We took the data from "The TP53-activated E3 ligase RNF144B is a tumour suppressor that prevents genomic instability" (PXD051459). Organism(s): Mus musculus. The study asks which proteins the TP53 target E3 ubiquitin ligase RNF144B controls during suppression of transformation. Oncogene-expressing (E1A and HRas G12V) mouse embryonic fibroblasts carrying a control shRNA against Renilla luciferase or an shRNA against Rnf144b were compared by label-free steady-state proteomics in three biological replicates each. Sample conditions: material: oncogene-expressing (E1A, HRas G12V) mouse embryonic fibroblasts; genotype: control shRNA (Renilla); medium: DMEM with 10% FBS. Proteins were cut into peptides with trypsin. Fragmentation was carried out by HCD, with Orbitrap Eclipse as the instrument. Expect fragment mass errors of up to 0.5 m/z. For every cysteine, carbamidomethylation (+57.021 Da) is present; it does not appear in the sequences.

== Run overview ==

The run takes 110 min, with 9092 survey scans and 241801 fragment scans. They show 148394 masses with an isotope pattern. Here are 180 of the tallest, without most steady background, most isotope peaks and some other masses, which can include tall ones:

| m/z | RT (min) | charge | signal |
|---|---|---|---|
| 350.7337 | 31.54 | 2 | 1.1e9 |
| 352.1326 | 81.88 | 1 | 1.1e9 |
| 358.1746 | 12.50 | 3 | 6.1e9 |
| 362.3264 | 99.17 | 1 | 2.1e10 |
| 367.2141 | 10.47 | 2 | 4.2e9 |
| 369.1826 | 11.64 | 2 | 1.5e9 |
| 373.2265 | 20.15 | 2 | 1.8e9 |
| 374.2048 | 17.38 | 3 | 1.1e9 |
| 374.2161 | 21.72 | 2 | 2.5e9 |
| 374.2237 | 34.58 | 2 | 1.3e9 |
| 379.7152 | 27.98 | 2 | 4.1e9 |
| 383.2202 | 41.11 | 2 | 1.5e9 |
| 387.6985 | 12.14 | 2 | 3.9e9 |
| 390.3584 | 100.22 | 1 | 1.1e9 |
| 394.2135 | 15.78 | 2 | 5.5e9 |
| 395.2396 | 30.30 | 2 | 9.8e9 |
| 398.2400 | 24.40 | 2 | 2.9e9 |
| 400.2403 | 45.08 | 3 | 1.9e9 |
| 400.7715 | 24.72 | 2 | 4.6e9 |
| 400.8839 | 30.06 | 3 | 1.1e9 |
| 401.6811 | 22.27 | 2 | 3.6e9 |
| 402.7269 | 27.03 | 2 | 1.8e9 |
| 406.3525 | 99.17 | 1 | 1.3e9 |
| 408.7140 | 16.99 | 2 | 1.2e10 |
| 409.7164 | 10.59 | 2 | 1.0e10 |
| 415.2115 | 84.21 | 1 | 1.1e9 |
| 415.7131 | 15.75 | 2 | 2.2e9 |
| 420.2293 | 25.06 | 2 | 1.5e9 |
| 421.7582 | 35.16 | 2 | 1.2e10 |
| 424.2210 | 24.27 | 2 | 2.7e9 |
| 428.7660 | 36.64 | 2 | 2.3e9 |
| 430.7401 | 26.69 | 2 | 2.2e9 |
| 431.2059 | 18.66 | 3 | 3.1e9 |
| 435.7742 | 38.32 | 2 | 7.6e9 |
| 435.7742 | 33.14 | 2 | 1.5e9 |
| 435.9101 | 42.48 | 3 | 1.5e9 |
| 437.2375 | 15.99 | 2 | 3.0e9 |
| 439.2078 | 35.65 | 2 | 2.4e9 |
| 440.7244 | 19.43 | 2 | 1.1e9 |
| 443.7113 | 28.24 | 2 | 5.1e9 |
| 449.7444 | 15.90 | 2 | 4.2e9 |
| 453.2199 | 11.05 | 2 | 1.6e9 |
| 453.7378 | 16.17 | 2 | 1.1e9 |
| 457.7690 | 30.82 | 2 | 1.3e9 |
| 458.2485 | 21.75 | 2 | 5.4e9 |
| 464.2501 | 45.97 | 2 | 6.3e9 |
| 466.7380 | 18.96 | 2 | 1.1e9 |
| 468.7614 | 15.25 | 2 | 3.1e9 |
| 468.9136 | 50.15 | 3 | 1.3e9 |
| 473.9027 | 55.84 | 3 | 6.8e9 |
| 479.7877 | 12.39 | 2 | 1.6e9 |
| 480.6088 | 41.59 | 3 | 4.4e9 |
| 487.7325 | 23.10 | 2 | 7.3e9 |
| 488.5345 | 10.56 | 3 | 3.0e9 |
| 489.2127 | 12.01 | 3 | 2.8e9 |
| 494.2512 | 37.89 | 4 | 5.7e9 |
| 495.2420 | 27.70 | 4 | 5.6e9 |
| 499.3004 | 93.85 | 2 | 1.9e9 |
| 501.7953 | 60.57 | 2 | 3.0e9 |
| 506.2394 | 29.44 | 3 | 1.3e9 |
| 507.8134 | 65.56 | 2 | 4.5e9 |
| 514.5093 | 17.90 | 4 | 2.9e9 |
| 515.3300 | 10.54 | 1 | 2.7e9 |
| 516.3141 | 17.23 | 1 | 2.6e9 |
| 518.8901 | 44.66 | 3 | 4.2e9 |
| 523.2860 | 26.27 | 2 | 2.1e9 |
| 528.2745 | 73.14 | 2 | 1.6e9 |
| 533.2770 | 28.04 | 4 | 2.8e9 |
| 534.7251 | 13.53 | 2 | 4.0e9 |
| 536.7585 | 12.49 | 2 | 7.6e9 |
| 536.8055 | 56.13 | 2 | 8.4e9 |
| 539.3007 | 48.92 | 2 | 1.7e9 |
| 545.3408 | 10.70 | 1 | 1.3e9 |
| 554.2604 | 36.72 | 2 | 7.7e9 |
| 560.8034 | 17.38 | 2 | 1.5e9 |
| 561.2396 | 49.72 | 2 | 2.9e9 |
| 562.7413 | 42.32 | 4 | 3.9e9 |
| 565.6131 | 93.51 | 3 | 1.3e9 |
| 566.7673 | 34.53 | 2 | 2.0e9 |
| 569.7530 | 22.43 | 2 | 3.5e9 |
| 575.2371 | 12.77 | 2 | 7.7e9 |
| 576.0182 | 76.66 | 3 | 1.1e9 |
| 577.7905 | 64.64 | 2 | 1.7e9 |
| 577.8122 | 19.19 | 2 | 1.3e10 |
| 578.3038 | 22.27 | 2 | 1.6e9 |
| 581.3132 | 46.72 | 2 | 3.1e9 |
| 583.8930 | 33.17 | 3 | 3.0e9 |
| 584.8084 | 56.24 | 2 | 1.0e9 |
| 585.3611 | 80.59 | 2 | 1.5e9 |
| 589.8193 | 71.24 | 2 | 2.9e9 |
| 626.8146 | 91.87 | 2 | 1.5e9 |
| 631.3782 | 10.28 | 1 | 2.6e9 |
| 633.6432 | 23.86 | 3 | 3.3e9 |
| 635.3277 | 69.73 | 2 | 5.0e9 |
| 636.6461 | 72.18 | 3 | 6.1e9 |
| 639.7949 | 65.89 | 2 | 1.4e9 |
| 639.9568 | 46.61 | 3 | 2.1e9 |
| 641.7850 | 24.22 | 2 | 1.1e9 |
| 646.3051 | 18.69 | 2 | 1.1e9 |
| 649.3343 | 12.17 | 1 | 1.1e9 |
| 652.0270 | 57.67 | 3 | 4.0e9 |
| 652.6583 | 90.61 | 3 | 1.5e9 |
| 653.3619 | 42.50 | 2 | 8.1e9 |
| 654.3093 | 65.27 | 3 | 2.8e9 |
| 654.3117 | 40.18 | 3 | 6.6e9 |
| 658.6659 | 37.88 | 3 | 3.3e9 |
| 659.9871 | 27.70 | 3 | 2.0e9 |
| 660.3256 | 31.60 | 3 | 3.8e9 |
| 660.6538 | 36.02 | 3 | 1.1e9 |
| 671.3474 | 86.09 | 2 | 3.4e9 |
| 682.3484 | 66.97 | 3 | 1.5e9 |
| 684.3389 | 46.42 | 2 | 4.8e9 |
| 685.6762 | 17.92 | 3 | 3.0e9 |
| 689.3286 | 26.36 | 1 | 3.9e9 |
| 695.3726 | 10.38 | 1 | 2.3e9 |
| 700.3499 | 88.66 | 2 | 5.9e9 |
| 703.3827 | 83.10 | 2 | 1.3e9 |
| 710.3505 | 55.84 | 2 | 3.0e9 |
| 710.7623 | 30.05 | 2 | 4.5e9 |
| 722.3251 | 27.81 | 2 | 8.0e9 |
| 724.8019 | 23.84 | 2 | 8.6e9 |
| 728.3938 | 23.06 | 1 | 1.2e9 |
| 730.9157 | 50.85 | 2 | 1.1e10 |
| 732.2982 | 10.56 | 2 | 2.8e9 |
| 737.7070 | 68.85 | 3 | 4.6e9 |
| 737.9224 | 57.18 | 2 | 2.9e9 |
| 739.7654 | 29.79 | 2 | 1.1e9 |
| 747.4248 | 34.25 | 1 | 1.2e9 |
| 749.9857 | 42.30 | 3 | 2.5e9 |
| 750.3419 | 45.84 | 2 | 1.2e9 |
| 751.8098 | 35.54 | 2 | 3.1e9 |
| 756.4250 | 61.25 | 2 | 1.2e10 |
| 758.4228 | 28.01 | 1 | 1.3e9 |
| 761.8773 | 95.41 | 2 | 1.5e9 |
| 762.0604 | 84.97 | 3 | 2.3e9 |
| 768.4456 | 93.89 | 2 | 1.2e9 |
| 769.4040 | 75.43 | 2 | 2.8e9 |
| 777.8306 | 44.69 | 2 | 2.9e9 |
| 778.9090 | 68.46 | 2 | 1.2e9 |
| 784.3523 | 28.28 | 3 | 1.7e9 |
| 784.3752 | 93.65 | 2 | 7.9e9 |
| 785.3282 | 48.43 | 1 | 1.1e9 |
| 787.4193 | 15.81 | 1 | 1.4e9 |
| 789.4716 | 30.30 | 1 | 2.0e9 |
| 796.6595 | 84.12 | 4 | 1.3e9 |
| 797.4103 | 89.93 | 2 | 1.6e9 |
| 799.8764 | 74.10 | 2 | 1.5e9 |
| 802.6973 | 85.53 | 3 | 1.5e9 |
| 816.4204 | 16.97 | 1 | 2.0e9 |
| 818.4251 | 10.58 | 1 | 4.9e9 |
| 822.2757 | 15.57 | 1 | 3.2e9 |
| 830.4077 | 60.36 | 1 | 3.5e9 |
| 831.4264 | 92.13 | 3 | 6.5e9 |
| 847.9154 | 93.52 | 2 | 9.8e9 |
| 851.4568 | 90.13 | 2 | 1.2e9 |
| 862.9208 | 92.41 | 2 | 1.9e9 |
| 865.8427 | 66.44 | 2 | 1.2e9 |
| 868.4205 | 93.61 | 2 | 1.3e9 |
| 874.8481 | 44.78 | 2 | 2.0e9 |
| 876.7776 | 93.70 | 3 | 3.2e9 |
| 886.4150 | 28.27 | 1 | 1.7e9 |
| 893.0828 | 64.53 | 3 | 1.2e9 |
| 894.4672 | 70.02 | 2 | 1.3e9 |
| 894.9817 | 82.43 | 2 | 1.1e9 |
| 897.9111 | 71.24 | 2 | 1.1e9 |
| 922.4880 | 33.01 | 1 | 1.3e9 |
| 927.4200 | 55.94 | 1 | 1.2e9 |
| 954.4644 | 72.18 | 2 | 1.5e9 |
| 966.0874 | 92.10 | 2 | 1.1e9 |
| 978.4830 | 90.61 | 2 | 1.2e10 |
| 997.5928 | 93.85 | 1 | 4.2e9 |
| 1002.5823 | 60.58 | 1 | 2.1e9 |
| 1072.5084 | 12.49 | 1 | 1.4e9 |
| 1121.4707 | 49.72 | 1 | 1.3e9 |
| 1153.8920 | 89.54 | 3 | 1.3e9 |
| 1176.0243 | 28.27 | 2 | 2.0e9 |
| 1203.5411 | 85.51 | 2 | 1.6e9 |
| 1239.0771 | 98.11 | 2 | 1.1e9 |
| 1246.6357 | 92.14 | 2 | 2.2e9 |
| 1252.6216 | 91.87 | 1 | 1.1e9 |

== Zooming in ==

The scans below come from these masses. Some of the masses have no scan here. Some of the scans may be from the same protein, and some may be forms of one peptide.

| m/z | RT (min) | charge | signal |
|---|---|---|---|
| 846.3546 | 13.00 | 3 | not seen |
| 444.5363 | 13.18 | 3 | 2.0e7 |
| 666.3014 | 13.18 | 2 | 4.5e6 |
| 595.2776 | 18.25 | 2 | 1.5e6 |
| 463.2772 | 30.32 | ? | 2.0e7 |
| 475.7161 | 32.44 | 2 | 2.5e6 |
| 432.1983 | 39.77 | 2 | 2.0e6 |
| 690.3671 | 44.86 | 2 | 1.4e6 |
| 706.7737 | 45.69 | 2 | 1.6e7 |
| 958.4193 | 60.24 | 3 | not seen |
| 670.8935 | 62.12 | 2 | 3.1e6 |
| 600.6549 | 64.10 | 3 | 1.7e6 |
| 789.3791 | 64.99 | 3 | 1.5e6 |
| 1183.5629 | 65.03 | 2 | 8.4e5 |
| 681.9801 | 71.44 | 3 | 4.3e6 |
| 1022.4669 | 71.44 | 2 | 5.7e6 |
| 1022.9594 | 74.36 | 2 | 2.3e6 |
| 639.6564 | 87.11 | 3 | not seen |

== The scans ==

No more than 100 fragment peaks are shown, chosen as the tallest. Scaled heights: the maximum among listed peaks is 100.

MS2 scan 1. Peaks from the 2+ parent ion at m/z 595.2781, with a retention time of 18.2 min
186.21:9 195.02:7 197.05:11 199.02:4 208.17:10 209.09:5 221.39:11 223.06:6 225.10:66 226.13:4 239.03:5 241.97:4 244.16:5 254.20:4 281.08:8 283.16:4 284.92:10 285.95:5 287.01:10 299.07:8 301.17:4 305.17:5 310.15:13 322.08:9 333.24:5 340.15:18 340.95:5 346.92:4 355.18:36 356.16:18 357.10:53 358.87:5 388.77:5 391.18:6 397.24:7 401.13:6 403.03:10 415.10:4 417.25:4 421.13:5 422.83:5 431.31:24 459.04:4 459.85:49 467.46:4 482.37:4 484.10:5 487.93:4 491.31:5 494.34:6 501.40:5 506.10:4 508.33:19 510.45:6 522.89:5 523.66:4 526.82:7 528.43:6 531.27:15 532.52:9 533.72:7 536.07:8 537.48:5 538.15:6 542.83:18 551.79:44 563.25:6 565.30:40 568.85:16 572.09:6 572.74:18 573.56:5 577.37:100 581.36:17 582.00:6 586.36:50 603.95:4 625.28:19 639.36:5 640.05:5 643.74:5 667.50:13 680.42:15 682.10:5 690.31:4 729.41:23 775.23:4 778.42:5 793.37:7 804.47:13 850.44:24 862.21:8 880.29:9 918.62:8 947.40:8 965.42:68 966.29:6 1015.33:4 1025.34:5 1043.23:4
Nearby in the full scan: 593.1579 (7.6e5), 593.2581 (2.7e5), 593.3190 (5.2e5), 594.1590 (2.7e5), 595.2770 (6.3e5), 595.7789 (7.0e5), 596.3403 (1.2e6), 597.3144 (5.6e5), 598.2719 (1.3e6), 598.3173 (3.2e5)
Candidate peptides:
* SHDGLDGPTYK: 99%
Source protein: Proteasome activator complex subunit 3 (Psme3, P61290)
Interpreted peaks: 197.05 = a2, 225.10 = b2, 310.15 = y2, 322.08 = b3-H2O, 340.15 = b3, 508.33 = y4, 551.79 = y10++, 565.30 = y5, 586.36 = p-H2O++, 625.28 = b6, 680.42 = y6, 793.37 = y7, 850.44 = y8, 880.29 = b9, 965.42 = y9, 966.29 = y9 isotope

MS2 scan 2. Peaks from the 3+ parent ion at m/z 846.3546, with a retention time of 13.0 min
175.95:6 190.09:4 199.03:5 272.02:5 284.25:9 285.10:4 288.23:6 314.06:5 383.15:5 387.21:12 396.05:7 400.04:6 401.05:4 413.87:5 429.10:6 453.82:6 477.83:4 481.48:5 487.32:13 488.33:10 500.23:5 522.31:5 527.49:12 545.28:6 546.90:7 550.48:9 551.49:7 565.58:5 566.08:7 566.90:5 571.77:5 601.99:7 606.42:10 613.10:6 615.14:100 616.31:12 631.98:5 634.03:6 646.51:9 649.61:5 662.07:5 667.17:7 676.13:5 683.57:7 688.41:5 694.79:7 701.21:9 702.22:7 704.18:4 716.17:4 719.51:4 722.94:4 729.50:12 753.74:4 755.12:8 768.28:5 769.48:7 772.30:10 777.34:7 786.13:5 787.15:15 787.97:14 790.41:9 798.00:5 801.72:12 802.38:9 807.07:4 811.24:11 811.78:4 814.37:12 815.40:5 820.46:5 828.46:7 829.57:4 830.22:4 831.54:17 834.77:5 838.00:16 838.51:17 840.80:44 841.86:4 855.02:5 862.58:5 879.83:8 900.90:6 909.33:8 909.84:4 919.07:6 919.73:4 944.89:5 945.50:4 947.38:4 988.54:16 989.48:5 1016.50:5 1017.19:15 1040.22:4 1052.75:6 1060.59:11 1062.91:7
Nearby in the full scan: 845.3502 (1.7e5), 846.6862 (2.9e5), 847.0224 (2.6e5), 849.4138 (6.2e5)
Candidate peptides:
* QSSDSGSAEN(deam)GQCPPEDSSAGANRK: 90%
Source protein: Zinc phosphodiesterase ELAC protein 2 (Elac2, Q80Y81)
Interpreted peaks: 615.14 = y12++, 646.51 = b13-H2O++, 787.15 = y15++, 790.41 = y8, 988.54 = y19++, 1017.19 = y20++, 1060.59 = y21++

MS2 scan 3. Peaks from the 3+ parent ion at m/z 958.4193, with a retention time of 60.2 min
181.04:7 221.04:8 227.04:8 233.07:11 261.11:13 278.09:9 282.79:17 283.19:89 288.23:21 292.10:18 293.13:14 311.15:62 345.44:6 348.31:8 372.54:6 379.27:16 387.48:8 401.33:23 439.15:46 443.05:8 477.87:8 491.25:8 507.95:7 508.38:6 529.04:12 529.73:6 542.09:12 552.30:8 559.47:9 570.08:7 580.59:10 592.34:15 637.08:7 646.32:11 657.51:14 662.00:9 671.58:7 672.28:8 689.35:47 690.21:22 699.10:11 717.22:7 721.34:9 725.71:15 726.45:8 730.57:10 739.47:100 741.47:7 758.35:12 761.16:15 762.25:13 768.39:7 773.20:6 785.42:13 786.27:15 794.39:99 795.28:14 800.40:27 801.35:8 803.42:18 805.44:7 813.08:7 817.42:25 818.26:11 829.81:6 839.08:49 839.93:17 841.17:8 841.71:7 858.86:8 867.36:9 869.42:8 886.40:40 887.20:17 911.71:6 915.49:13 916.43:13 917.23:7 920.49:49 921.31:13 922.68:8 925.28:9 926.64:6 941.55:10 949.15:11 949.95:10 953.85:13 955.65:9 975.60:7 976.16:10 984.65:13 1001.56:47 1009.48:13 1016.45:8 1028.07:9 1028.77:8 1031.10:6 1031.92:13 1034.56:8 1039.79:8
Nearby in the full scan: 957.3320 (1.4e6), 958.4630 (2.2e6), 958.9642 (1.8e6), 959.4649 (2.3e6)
Candidate peptides:
* GGYETFYSQYPECCVDVKPTSQEK with an M+1 precursor: 98%
Source protein: Dual specificity protein phosphatase (Dusp5, Q1HL35)
Interpreted peaks: 278.09 = b3, 491.25 = y4, 508.38 = b5, 592.34 = y5, 672.28 = y6-NH3, 689.35 = y6, 690.21 = y6 isotope, 800.40 = b7-H2O or y7-NH3, 817.42 = y7, 839.08 = y14++, 920.49 = y15++, 984.65 = y16++, 1016.45 = b9-NH3, 1028.07 = y17++

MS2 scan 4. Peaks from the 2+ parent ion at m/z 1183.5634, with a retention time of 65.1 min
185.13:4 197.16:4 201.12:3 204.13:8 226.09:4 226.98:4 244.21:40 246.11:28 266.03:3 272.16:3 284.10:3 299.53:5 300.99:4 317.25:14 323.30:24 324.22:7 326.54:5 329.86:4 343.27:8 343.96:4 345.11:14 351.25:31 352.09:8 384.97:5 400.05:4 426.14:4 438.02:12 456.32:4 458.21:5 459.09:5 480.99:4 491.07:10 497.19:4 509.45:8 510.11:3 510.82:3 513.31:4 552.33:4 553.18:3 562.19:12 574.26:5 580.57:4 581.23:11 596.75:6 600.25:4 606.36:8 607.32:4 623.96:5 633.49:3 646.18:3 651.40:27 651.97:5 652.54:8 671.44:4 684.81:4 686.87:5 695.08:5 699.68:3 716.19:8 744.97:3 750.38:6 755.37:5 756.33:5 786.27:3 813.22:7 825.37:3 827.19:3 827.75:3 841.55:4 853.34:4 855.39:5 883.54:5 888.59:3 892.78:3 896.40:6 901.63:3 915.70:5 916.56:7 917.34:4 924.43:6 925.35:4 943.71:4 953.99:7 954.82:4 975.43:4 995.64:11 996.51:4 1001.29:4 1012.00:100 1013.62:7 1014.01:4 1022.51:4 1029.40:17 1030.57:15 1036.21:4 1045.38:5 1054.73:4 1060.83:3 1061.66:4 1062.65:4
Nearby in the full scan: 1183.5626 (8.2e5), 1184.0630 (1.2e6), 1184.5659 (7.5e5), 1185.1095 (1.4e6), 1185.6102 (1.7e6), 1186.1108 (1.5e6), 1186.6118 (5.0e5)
Candidate peptides:
* GGMVPGPVSAAAPASEAAEEEDVPK: 99%
Source protein: Large ribosomal subunit protein bL12m (Mrpl12, Q9DB15)
Interpreted peaks: 244.21 = y2, 246.11 = b3, 317.25 = a4, 343.27 = y3, 345.11 = b4, 458.21 = y4, 853.34 = b10, 916.56 = y8, 924.43 = b11, 925.35 = b11 isotope, 995.64 = b12, 996.51 = b12 isotope

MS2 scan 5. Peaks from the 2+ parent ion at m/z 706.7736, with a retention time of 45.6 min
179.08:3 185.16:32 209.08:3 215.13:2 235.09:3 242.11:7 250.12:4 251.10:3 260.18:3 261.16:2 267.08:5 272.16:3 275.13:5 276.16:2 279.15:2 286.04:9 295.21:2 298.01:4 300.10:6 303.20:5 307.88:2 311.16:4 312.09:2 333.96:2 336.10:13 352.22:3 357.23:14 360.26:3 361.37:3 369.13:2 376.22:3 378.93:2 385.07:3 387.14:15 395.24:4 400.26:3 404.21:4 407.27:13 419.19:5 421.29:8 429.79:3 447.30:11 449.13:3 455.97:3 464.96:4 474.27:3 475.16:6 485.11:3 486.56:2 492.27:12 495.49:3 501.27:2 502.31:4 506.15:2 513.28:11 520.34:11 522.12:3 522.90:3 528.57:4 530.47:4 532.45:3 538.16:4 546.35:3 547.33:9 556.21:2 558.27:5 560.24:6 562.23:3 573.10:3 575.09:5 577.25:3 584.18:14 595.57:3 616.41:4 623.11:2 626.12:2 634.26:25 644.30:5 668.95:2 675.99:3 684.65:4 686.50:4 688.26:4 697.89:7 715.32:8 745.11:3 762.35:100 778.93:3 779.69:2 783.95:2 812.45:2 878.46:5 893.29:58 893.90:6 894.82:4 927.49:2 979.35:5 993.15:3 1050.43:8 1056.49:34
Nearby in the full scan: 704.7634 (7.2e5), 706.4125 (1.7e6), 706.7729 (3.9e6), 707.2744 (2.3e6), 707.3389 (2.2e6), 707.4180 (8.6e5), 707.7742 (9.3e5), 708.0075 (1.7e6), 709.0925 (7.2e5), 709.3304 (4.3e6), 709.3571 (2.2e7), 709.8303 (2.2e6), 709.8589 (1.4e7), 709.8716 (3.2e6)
Candidate peptides:
* ALGDYMGASCHAC: 99%
Source protein: Eukaryotic initiation factor 4A-I (Eif4a1, P60843)
Interpreted peaks: 179.08 = y1, 185.16 = b2, 242.11 = b3, 250.12 = y2, 357.23 = b4, 387.14 = y3, 447.30 = y8++, 492.27 = a5, 502.31 = b5-H2O, 520.34 = b5, 547.33 = y4, 634.26 = y5, 762.35 = y7, 893.29 = y8, 1056.49 = y9

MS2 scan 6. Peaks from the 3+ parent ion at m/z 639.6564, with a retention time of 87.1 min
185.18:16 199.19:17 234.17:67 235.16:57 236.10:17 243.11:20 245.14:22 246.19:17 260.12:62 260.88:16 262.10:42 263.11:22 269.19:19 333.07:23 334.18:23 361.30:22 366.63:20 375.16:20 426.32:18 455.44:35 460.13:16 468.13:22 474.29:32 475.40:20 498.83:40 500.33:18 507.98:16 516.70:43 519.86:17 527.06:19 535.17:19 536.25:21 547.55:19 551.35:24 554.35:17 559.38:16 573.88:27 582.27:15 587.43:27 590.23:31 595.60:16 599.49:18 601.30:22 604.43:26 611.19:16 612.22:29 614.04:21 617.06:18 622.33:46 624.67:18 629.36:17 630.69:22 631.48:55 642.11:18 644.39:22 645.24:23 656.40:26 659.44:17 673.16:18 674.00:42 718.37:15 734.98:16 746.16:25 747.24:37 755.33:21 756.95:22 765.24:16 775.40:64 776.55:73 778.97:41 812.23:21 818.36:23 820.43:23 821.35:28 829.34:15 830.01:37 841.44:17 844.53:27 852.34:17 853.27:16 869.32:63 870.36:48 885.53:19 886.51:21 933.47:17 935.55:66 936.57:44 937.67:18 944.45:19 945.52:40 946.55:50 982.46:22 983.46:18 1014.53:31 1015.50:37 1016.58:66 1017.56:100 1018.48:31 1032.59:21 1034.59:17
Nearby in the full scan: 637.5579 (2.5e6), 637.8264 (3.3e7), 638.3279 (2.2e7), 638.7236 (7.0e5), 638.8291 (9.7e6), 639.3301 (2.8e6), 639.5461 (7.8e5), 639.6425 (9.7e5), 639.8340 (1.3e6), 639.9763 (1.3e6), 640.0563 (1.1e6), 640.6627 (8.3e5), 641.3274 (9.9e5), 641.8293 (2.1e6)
Candidate peptides:
* MHWSNVGGLCGMILTLK: 99%
Source protein: Zinc phosphodiesterase ELAC protein 2 (Elac2, Q80Y81)
Interpreted peaks: 243.11 = y2-NH3, 260.12 = y2, 361.30 = y3, 468.13 = y8++, 474.29 = y4, 587.43 = y5, 631.48 = y12++, 718.37 = y6, 755.33 = b6, 775.40 = y7, 778.97 = b14++, 812.23 = b7, 829.34 = b15++, 869.32 = b8, 935.55 = y8, 936.57 = y8 isotope, 982.46 = b9

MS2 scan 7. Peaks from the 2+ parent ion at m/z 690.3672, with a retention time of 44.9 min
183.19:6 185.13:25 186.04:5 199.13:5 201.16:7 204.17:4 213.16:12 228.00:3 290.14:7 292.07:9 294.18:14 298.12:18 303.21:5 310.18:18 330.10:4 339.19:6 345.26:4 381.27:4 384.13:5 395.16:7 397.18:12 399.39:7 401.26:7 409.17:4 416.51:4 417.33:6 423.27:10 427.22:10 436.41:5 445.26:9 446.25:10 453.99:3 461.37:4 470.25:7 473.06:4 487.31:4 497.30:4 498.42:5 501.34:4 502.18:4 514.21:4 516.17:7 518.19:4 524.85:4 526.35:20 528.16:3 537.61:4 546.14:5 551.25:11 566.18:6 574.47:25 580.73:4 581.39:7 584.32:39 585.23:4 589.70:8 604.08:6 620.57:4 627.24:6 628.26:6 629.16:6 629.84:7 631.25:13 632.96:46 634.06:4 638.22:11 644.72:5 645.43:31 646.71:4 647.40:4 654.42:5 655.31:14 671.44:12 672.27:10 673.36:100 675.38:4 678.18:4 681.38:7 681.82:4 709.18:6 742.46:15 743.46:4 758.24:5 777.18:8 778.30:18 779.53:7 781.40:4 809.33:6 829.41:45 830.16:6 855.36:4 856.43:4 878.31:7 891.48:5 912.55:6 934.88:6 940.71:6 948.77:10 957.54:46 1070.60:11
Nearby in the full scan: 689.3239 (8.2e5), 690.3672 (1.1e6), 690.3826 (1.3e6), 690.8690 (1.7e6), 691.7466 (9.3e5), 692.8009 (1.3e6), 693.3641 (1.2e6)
Candidate peptides:
* DPPLQSASPALQR: 99%
Source protein: Cullin-7 (Cul7, Q8VE73)
Interpreted peaks: 185.13 = a2, 213.16 = b2, 292.07 = b3-H2O, 303.21 = y2, 310.18 = b3, 423.27 = b4, 487.31 = y4, 551.25 = b5, 584.32 = y5, 585.23 = y5 isotope, 632.96 = y12++, 638.22 = b6, 654.42 = y6-NH3, 671.44 = y6, 742.46 = y7, 743.46 = y7 isotope, 778.30 = b8-H2O, 829.41 = y8, 957.54 = y9, 1070.60 = y10

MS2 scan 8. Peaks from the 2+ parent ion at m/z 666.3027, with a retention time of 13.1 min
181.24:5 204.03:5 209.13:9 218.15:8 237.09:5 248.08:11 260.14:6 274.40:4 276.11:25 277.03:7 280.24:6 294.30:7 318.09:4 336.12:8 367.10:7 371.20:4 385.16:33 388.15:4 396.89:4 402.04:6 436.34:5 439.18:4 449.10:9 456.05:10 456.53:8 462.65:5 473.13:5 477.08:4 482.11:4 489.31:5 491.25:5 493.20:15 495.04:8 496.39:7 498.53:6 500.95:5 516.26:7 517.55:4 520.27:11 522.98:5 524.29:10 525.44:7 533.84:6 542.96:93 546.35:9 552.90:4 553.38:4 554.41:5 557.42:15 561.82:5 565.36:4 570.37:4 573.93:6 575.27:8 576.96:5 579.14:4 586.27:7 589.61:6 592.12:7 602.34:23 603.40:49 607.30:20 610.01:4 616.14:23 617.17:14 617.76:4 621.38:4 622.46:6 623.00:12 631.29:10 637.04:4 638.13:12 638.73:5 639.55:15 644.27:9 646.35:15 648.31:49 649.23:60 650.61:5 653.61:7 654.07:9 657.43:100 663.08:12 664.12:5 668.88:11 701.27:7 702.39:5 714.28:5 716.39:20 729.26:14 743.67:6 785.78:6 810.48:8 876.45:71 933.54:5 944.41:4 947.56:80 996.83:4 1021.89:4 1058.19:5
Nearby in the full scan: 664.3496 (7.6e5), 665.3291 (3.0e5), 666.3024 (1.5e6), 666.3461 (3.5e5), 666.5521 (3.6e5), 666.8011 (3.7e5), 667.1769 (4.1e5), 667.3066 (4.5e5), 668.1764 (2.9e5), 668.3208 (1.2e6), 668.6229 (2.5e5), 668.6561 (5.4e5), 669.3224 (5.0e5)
Candidate peptides:
* SCHACIGGTNVR: 99%
Source protein: Eukaryotic initiation factor 4A-I (Eif4a1, P60843)
Interpreted peaks: 248.08 = b2, 367.10 = b3-H2O, 371.20 = y3-NH3, 385.16 = b3, 388.15 = y3, 456.05 = b4, 489.31 = y4, 542.96 = y10++, 546.35 = y5, 586.27 = y6-NH3, 603.40 = y6, 616.14 = b5, 623.00 = y11++, 657.43 = p-H2O++, 701.27 = a6, 716.39 = y7, 729.26 = b6, 876.45 = y8, 944.41 = b9, 947.56 = y9

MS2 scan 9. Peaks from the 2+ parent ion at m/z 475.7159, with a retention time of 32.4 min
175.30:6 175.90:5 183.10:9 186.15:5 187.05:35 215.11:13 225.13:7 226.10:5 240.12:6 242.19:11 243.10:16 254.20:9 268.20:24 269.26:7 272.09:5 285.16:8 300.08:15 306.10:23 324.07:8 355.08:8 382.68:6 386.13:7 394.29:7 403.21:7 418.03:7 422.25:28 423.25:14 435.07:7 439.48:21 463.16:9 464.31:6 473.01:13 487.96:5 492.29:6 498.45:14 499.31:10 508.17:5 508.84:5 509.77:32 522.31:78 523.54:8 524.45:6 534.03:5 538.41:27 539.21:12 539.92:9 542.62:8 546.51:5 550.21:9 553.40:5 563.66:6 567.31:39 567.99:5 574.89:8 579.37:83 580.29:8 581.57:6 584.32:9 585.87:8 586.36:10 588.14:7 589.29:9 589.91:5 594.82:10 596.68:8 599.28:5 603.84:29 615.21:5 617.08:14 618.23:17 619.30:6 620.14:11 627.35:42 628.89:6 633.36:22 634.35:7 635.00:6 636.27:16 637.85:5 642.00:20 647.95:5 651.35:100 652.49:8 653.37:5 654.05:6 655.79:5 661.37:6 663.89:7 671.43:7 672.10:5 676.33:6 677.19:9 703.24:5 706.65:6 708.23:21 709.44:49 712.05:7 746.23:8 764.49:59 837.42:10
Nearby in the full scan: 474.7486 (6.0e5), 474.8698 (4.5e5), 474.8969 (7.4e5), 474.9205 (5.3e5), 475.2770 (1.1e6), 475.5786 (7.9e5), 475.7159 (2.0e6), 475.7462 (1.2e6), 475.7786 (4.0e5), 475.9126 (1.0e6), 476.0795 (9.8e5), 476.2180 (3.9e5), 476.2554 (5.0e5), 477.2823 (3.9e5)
Candidate peptides:
* DALESEMR: 99%
Source protein: DnaJ heat shock protein family (Hsp40) member C13 (Dnajc13, D4AFX7)
Interpreted peaks: 187.05 = b2, 272.09 = a3, 300.08 = b3, 306.10 = y2, 522.31 = y4, 627.35 = b6-H2O, 651.35 = y5, 652.49 = y5 isotope, 764.49 = y6

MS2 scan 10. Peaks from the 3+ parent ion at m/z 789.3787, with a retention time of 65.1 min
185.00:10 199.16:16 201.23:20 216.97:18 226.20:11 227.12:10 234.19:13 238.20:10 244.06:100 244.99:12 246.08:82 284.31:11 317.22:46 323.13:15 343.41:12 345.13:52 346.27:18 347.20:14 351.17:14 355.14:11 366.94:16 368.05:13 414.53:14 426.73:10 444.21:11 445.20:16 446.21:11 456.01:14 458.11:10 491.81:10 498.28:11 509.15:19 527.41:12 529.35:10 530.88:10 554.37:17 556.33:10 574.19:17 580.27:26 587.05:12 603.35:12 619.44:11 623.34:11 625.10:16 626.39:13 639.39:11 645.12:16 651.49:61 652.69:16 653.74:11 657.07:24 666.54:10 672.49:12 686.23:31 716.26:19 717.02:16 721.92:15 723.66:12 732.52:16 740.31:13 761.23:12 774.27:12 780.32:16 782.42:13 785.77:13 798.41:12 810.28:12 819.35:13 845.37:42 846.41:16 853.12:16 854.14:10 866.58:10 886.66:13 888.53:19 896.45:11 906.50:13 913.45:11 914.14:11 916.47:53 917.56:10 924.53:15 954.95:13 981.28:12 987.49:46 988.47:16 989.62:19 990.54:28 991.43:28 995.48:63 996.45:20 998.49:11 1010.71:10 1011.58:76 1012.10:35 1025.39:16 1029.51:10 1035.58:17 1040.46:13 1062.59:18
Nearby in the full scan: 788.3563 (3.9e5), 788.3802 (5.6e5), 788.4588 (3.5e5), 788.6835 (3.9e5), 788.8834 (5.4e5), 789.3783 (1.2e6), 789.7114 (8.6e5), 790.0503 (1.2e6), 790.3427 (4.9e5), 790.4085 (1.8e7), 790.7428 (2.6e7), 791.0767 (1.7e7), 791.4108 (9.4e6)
Same neutral mass as scan 4, at another charge and at about the same time. Shared peaks include scan 4's b3, b4, b11, b12, y2 and y8.
Candidate peptides:
* GGMVPGPVSAAAPASEAAEEEDVPK: 99%
Source protein: Large ribosomal subunit protein bL12m (Mrpl12, Q9DB15)
Interpreted peaks: 244.06 = y2, 246.08 = b3, 345.13 = b4, 498.28 = b12++, 686.23 = y13++, 716.26 = y6, 721.92 = y14++, 782.42 = b9, 845.37 = y7, 846.41 = y7 isotope, 916.47 = y8, 917.56 = y8 isotope, 924.53 = b11, 954.95 = b21++, 987.49 = y9, 988.47 = y9 isotope, 995.48 = b12, 996.45 = b12 isotope, 1011.58 = y21++

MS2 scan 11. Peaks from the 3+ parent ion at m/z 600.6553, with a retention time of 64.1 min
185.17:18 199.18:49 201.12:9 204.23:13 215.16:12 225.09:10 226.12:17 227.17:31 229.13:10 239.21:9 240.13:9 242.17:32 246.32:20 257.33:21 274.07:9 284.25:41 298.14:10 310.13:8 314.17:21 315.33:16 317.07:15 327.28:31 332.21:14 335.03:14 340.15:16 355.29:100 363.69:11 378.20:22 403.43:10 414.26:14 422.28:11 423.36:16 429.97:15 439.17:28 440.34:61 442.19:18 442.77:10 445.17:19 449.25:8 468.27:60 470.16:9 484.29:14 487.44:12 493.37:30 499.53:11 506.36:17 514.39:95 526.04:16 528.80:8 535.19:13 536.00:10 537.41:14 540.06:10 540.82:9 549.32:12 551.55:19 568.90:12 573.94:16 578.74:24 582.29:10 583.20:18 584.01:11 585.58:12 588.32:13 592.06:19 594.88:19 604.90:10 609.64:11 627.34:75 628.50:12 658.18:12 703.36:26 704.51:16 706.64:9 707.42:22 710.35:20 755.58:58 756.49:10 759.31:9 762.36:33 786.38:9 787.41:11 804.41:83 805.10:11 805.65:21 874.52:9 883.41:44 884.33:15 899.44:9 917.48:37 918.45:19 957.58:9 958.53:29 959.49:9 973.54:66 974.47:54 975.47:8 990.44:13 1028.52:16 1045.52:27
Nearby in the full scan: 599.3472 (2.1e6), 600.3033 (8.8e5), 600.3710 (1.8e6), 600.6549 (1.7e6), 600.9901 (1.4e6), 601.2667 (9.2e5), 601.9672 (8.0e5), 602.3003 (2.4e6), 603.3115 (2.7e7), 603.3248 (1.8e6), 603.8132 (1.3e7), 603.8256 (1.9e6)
Candidate peptides:
* REVEIQQLTEELQGK: 99%
Source protein: Structural maintenance of chromosomes protein 5 (Smc5, Q8CG46)
Interpreted peaks: 314.17 = y3-H2O or b5++, 332.21 = y3, 378.20 = b6++, 442.19 = b7++, 514.39 = b4 or y9-H2O++, 549.32 = b9++, 627.34 = b5, 628.50 = b5 isotope, 703.36 = y6, 804.41 = y7, 883.41 = b7, 884.33 = b7 isotope, 917.48 = y8, 918.45 = y8 isotope, 1045.52 = y9

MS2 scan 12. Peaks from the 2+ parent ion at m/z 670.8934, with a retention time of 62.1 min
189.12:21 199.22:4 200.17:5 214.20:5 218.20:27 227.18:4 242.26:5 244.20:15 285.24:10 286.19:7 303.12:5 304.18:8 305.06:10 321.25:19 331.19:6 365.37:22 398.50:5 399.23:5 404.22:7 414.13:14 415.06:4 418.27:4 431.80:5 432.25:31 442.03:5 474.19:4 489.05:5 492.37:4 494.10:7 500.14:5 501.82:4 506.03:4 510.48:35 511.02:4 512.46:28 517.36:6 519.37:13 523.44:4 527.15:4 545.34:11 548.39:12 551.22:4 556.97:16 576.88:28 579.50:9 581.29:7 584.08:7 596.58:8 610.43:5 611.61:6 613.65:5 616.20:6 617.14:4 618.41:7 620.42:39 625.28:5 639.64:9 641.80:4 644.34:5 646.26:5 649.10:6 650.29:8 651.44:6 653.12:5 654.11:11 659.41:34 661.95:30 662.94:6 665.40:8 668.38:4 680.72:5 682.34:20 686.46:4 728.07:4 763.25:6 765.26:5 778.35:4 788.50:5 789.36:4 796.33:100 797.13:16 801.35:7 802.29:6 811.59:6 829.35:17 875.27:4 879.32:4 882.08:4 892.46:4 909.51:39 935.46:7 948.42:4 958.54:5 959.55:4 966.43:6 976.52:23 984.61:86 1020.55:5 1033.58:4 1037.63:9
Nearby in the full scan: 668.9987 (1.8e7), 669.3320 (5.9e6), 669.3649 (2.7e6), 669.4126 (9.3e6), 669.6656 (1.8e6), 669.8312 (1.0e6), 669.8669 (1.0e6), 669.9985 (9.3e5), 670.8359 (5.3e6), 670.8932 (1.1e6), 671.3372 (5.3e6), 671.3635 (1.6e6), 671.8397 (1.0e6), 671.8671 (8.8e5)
Candidate peptides:
* RLLEFHLQKR(cit): 80%
* RLLEFHLQ(deam)KR: 15%
The peaks do not settle the modification site.
Source protein: Spermatogenesis-associated protein 31F1B (Spata31f1b, C0HKD1)
Interpreted peaks (top candidate): 242.26 = a2, 304.18 = y2, 365.37 = b3-H2O, 414.13 = y3-H2O, 415.06 = y3-H2O isotope, 432.25 = y3, 512.46 = b4, 519.37 = b8++, 545.34 = y4, 659.41 = b5, 661.95 = p-H2O++, 665.40 = y5-NH3, 682.34 = y5, 778.35 = b6-H2O, 796.33 = b6, 797.13 = b6 isotope, 829.35 = y6, 892.46 = b7-NH3, 909.51 = b7, 958.54 = y7, 959.55 = y7 isotope, 1020.55 = b8-NH3, 1037.63 = b8

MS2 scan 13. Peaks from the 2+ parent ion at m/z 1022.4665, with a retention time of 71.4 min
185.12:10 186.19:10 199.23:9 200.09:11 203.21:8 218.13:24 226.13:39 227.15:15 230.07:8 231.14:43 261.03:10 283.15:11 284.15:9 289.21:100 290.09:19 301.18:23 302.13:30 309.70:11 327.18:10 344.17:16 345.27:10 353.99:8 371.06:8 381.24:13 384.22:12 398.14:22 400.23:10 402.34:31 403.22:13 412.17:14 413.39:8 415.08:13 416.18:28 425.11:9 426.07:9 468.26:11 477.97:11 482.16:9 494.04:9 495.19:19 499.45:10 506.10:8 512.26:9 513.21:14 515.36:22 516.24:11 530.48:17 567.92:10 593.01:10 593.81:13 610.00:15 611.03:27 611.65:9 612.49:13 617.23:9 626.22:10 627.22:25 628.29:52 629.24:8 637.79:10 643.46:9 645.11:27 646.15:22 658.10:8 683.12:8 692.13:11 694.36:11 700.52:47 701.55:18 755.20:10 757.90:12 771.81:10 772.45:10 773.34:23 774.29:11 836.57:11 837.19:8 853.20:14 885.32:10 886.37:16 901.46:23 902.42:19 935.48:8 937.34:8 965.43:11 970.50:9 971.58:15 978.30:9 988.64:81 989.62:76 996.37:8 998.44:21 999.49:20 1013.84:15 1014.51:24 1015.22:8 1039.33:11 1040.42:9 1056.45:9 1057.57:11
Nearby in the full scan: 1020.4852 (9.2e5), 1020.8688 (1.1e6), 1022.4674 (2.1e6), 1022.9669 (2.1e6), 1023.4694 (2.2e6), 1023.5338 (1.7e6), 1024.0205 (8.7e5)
Candidate peptides:
* DDANNDPQWSEEQLIAAK: 99%
Source protein: Bifunctional phosphoribosylaminoimidazole carboxylase/phosphoribosylaminoimidazole succinocarboxamide synthetase (Paics, Q9DCL9)
Interpreted peaks: 203.21 = a2, 218.13 = y2, 231.14 = b2, 289.21 = y3, 302.13 = b3, 398.14 = b4-H2O, 402.34 = y4, 416.18 = b4, 512.26 = b5-H2O, 513.21 = b5-NH3, 515.36 = y5, 617.23 = a6, 627.22 = b6-H2O, 628.29 = b6-NH3, 629.24 = b6-NH3 isotope, 643.46 = y6, 700.52 = y12++, 772.45 = y7, 901.46 = y8, 970.50 = y9-H2O, 988.64 = y9, 1056.45 = b9

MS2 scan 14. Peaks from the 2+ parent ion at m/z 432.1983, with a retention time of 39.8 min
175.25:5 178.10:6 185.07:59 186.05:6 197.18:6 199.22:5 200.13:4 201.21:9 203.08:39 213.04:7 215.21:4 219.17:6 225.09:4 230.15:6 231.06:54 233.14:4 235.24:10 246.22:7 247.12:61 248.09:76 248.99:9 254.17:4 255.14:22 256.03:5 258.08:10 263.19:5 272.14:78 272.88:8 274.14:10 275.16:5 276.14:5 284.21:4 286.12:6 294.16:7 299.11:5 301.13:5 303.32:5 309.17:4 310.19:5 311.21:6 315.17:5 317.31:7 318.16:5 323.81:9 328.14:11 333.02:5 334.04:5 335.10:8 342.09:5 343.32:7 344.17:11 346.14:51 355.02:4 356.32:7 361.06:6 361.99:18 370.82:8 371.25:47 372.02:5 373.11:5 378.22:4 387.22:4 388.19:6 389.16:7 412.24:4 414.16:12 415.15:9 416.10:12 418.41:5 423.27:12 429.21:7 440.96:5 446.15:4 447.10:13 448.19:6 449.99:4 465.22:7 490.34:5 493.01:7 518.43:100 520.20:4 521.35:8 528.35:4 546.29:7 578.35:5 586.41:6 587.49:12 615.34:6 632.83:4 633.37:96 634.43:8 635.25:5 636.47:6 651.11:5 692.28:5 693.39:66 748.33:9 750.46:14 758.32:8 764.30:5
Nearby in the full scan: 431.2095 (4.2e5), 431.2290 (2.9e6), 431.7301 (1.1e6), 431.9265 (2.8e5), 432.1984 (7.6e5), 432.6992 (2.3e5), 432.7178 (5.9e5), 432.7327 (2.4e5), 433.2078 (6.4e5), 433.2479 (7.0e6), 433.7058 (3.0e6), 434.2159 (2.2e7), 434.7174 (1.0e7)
Candidate peptides:
* DDDFVPR: 99%
Source protein: Cullin-7 (Cul7, Q8VE73)
Interpreted peaks: 203.08 = a2, 213.04 = b2-H2O, 231.06 = b2, 254.17 = y2-H2O, 255.14 = y2-NH3, 272.14 = y2, 328.14 = b3-H2O, 346.14 = b3, 371.25 = y3, 423.27 = p-H2O++, 518.43 = y4, 615.34 = y5-H2O, 633.37 = y5, 634.43 = y5 isotope, 748.33 = y6

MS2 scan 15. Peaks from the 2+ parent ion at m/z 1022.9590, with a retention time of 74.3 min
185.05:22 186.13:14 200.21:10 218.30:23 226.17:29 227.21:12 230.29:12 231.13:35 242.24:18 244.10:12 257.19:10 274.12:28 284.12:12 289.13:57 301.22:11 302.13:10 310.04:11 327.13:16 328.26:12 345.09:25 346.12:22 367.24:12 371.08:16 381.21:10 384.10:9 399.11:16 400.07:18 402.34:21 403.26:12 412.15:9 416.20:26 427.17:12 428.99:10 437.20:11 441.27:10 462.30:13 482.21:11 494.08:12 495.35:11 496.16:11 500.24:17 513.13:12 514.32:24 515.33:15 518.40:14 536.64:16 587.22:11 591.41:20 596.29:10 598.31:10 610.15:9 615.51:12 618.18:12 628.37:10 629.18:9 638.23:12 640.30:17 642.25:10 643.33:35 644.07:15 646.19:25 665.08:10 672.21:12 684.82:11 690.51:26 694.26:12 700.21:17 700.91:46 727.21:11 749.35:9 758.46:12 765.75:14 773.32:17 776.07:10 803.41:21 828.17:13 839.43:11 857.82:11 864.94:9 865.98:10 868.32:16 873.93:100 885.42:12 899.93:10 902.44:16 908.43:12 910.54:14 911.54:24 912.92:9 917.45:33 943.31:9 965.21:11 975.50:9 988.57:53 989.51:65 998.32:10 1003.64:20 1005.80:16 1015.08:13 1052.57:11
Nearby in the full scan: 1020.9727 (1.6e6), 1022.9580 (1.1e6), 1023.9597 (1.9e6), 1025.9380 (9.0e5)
Against scan 13, this peptide measures about 0.98 Da heavier. Recurring here: scan 13's b2, b3, b4, y2, y3, y4, y6 and y9.
Candidate peptides:
* DDANN(deam)DPQWSEEQLIAAK: 55%
* DDANNDPQWSEEQ(deam)LIAAK: 25%
* DDAN(deam)NDPQWSEEQLIAAK: 15%
The peaks do not settle the modification site.
Source protein: Bifunctional phosphoribosylaminoimidazole carboxylase/phosphoribosylaminoimidazole succinocarboxamide synthetase (Paics, Q9DCL9)
Interpreted peaks (top candidate): 200.21 = y2-H2O, 218.30 = y2, 231.13 = b2, 274.12 = a3, 284.12 = b3-H2O, 289.13 = y3, 302.13 = b3, 399.11 = b4-NH3, 402.34 = y4, 416.20 = b4, 513.13 = b5-H2O, 643.33 = y6, 646.19 = b6, 988.57 = y9

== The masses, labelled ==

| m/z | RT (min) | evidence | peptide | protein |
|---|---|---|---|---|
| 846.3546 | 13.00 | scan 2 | QSSDSGSAEN(deam)GQCPPEDSSAGANRK | Elac2 |
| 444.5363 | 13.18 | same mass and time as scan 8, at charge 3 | SCHACIGGTNVR | Eif4a1 |
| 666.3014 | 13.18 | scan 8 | SCHACIGGTNVR | Eif4a1 |
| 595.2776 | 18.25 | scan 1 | SHDGLDGPTYK | Psme3 |
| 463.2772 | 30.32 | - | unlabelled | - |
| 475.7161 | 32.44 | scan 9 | DALESEMR | Dnajc13 |
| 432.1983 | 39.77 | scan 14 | DDDFVPR | Cul7 |
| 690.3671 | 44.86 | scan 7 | DPPLQSASPALQR | Cul7 |
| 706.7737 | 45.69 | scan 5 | ALGDYMGASCHAC | Eif4a1 |
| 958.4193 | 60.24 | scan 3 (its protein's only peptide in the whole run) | GGYETFYSQYPECCVDVKPTSQEK with an M+1 precursor | Dusp5 (rests on one peptide) |
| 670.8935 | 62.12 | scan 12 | RLLEFHLQKR(cit) (site uncertain) | Spata31f1b |
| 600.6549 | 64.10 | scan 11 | REVEIQQLTEELQGK | Smc5 |
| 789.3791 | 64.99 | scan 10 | GGMVPGPVSAAAPASEAAEEEDVPK | Mrpl12 |
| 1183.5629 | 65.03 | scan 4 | GGMVPGPVSAAAPASEAAEEEDVPK | Mrpl12 |
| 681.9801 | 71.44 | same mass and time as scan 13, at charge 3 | DDANNDPQWSEEQLIAAK | Paics |
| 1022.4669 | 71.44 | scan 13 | DDANNDPQWSEEQLIAAK | Paics |
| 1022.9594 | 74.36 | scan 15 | DDANN(deam)DPQWSEEQLIAAK (site uncertain) | Paics |
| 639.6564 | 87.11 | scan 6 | MHWSNVGGLCGMILTLK | Elac2 |

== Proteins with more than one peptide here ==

- Scans 2 and 6: 2 peptides of Zinc phosphodiesterase ELAC protein 2 (Elac2, Q80Y81). These scans cover residues 105-121 and 203-227 of its 831 residues.
- Scans 5 and 8: 2 peptides of Eukaryotic initiation factor 4A-I (Eif4a1, P60843). These scans cover residues 122-141 of its 406 residues.
- Scans 7 and 14: 2 peptides of Cullin-7 (Cul7, Q8VE73). These scans cover residues 590-602 and 1144-1150 of its 1689 residues.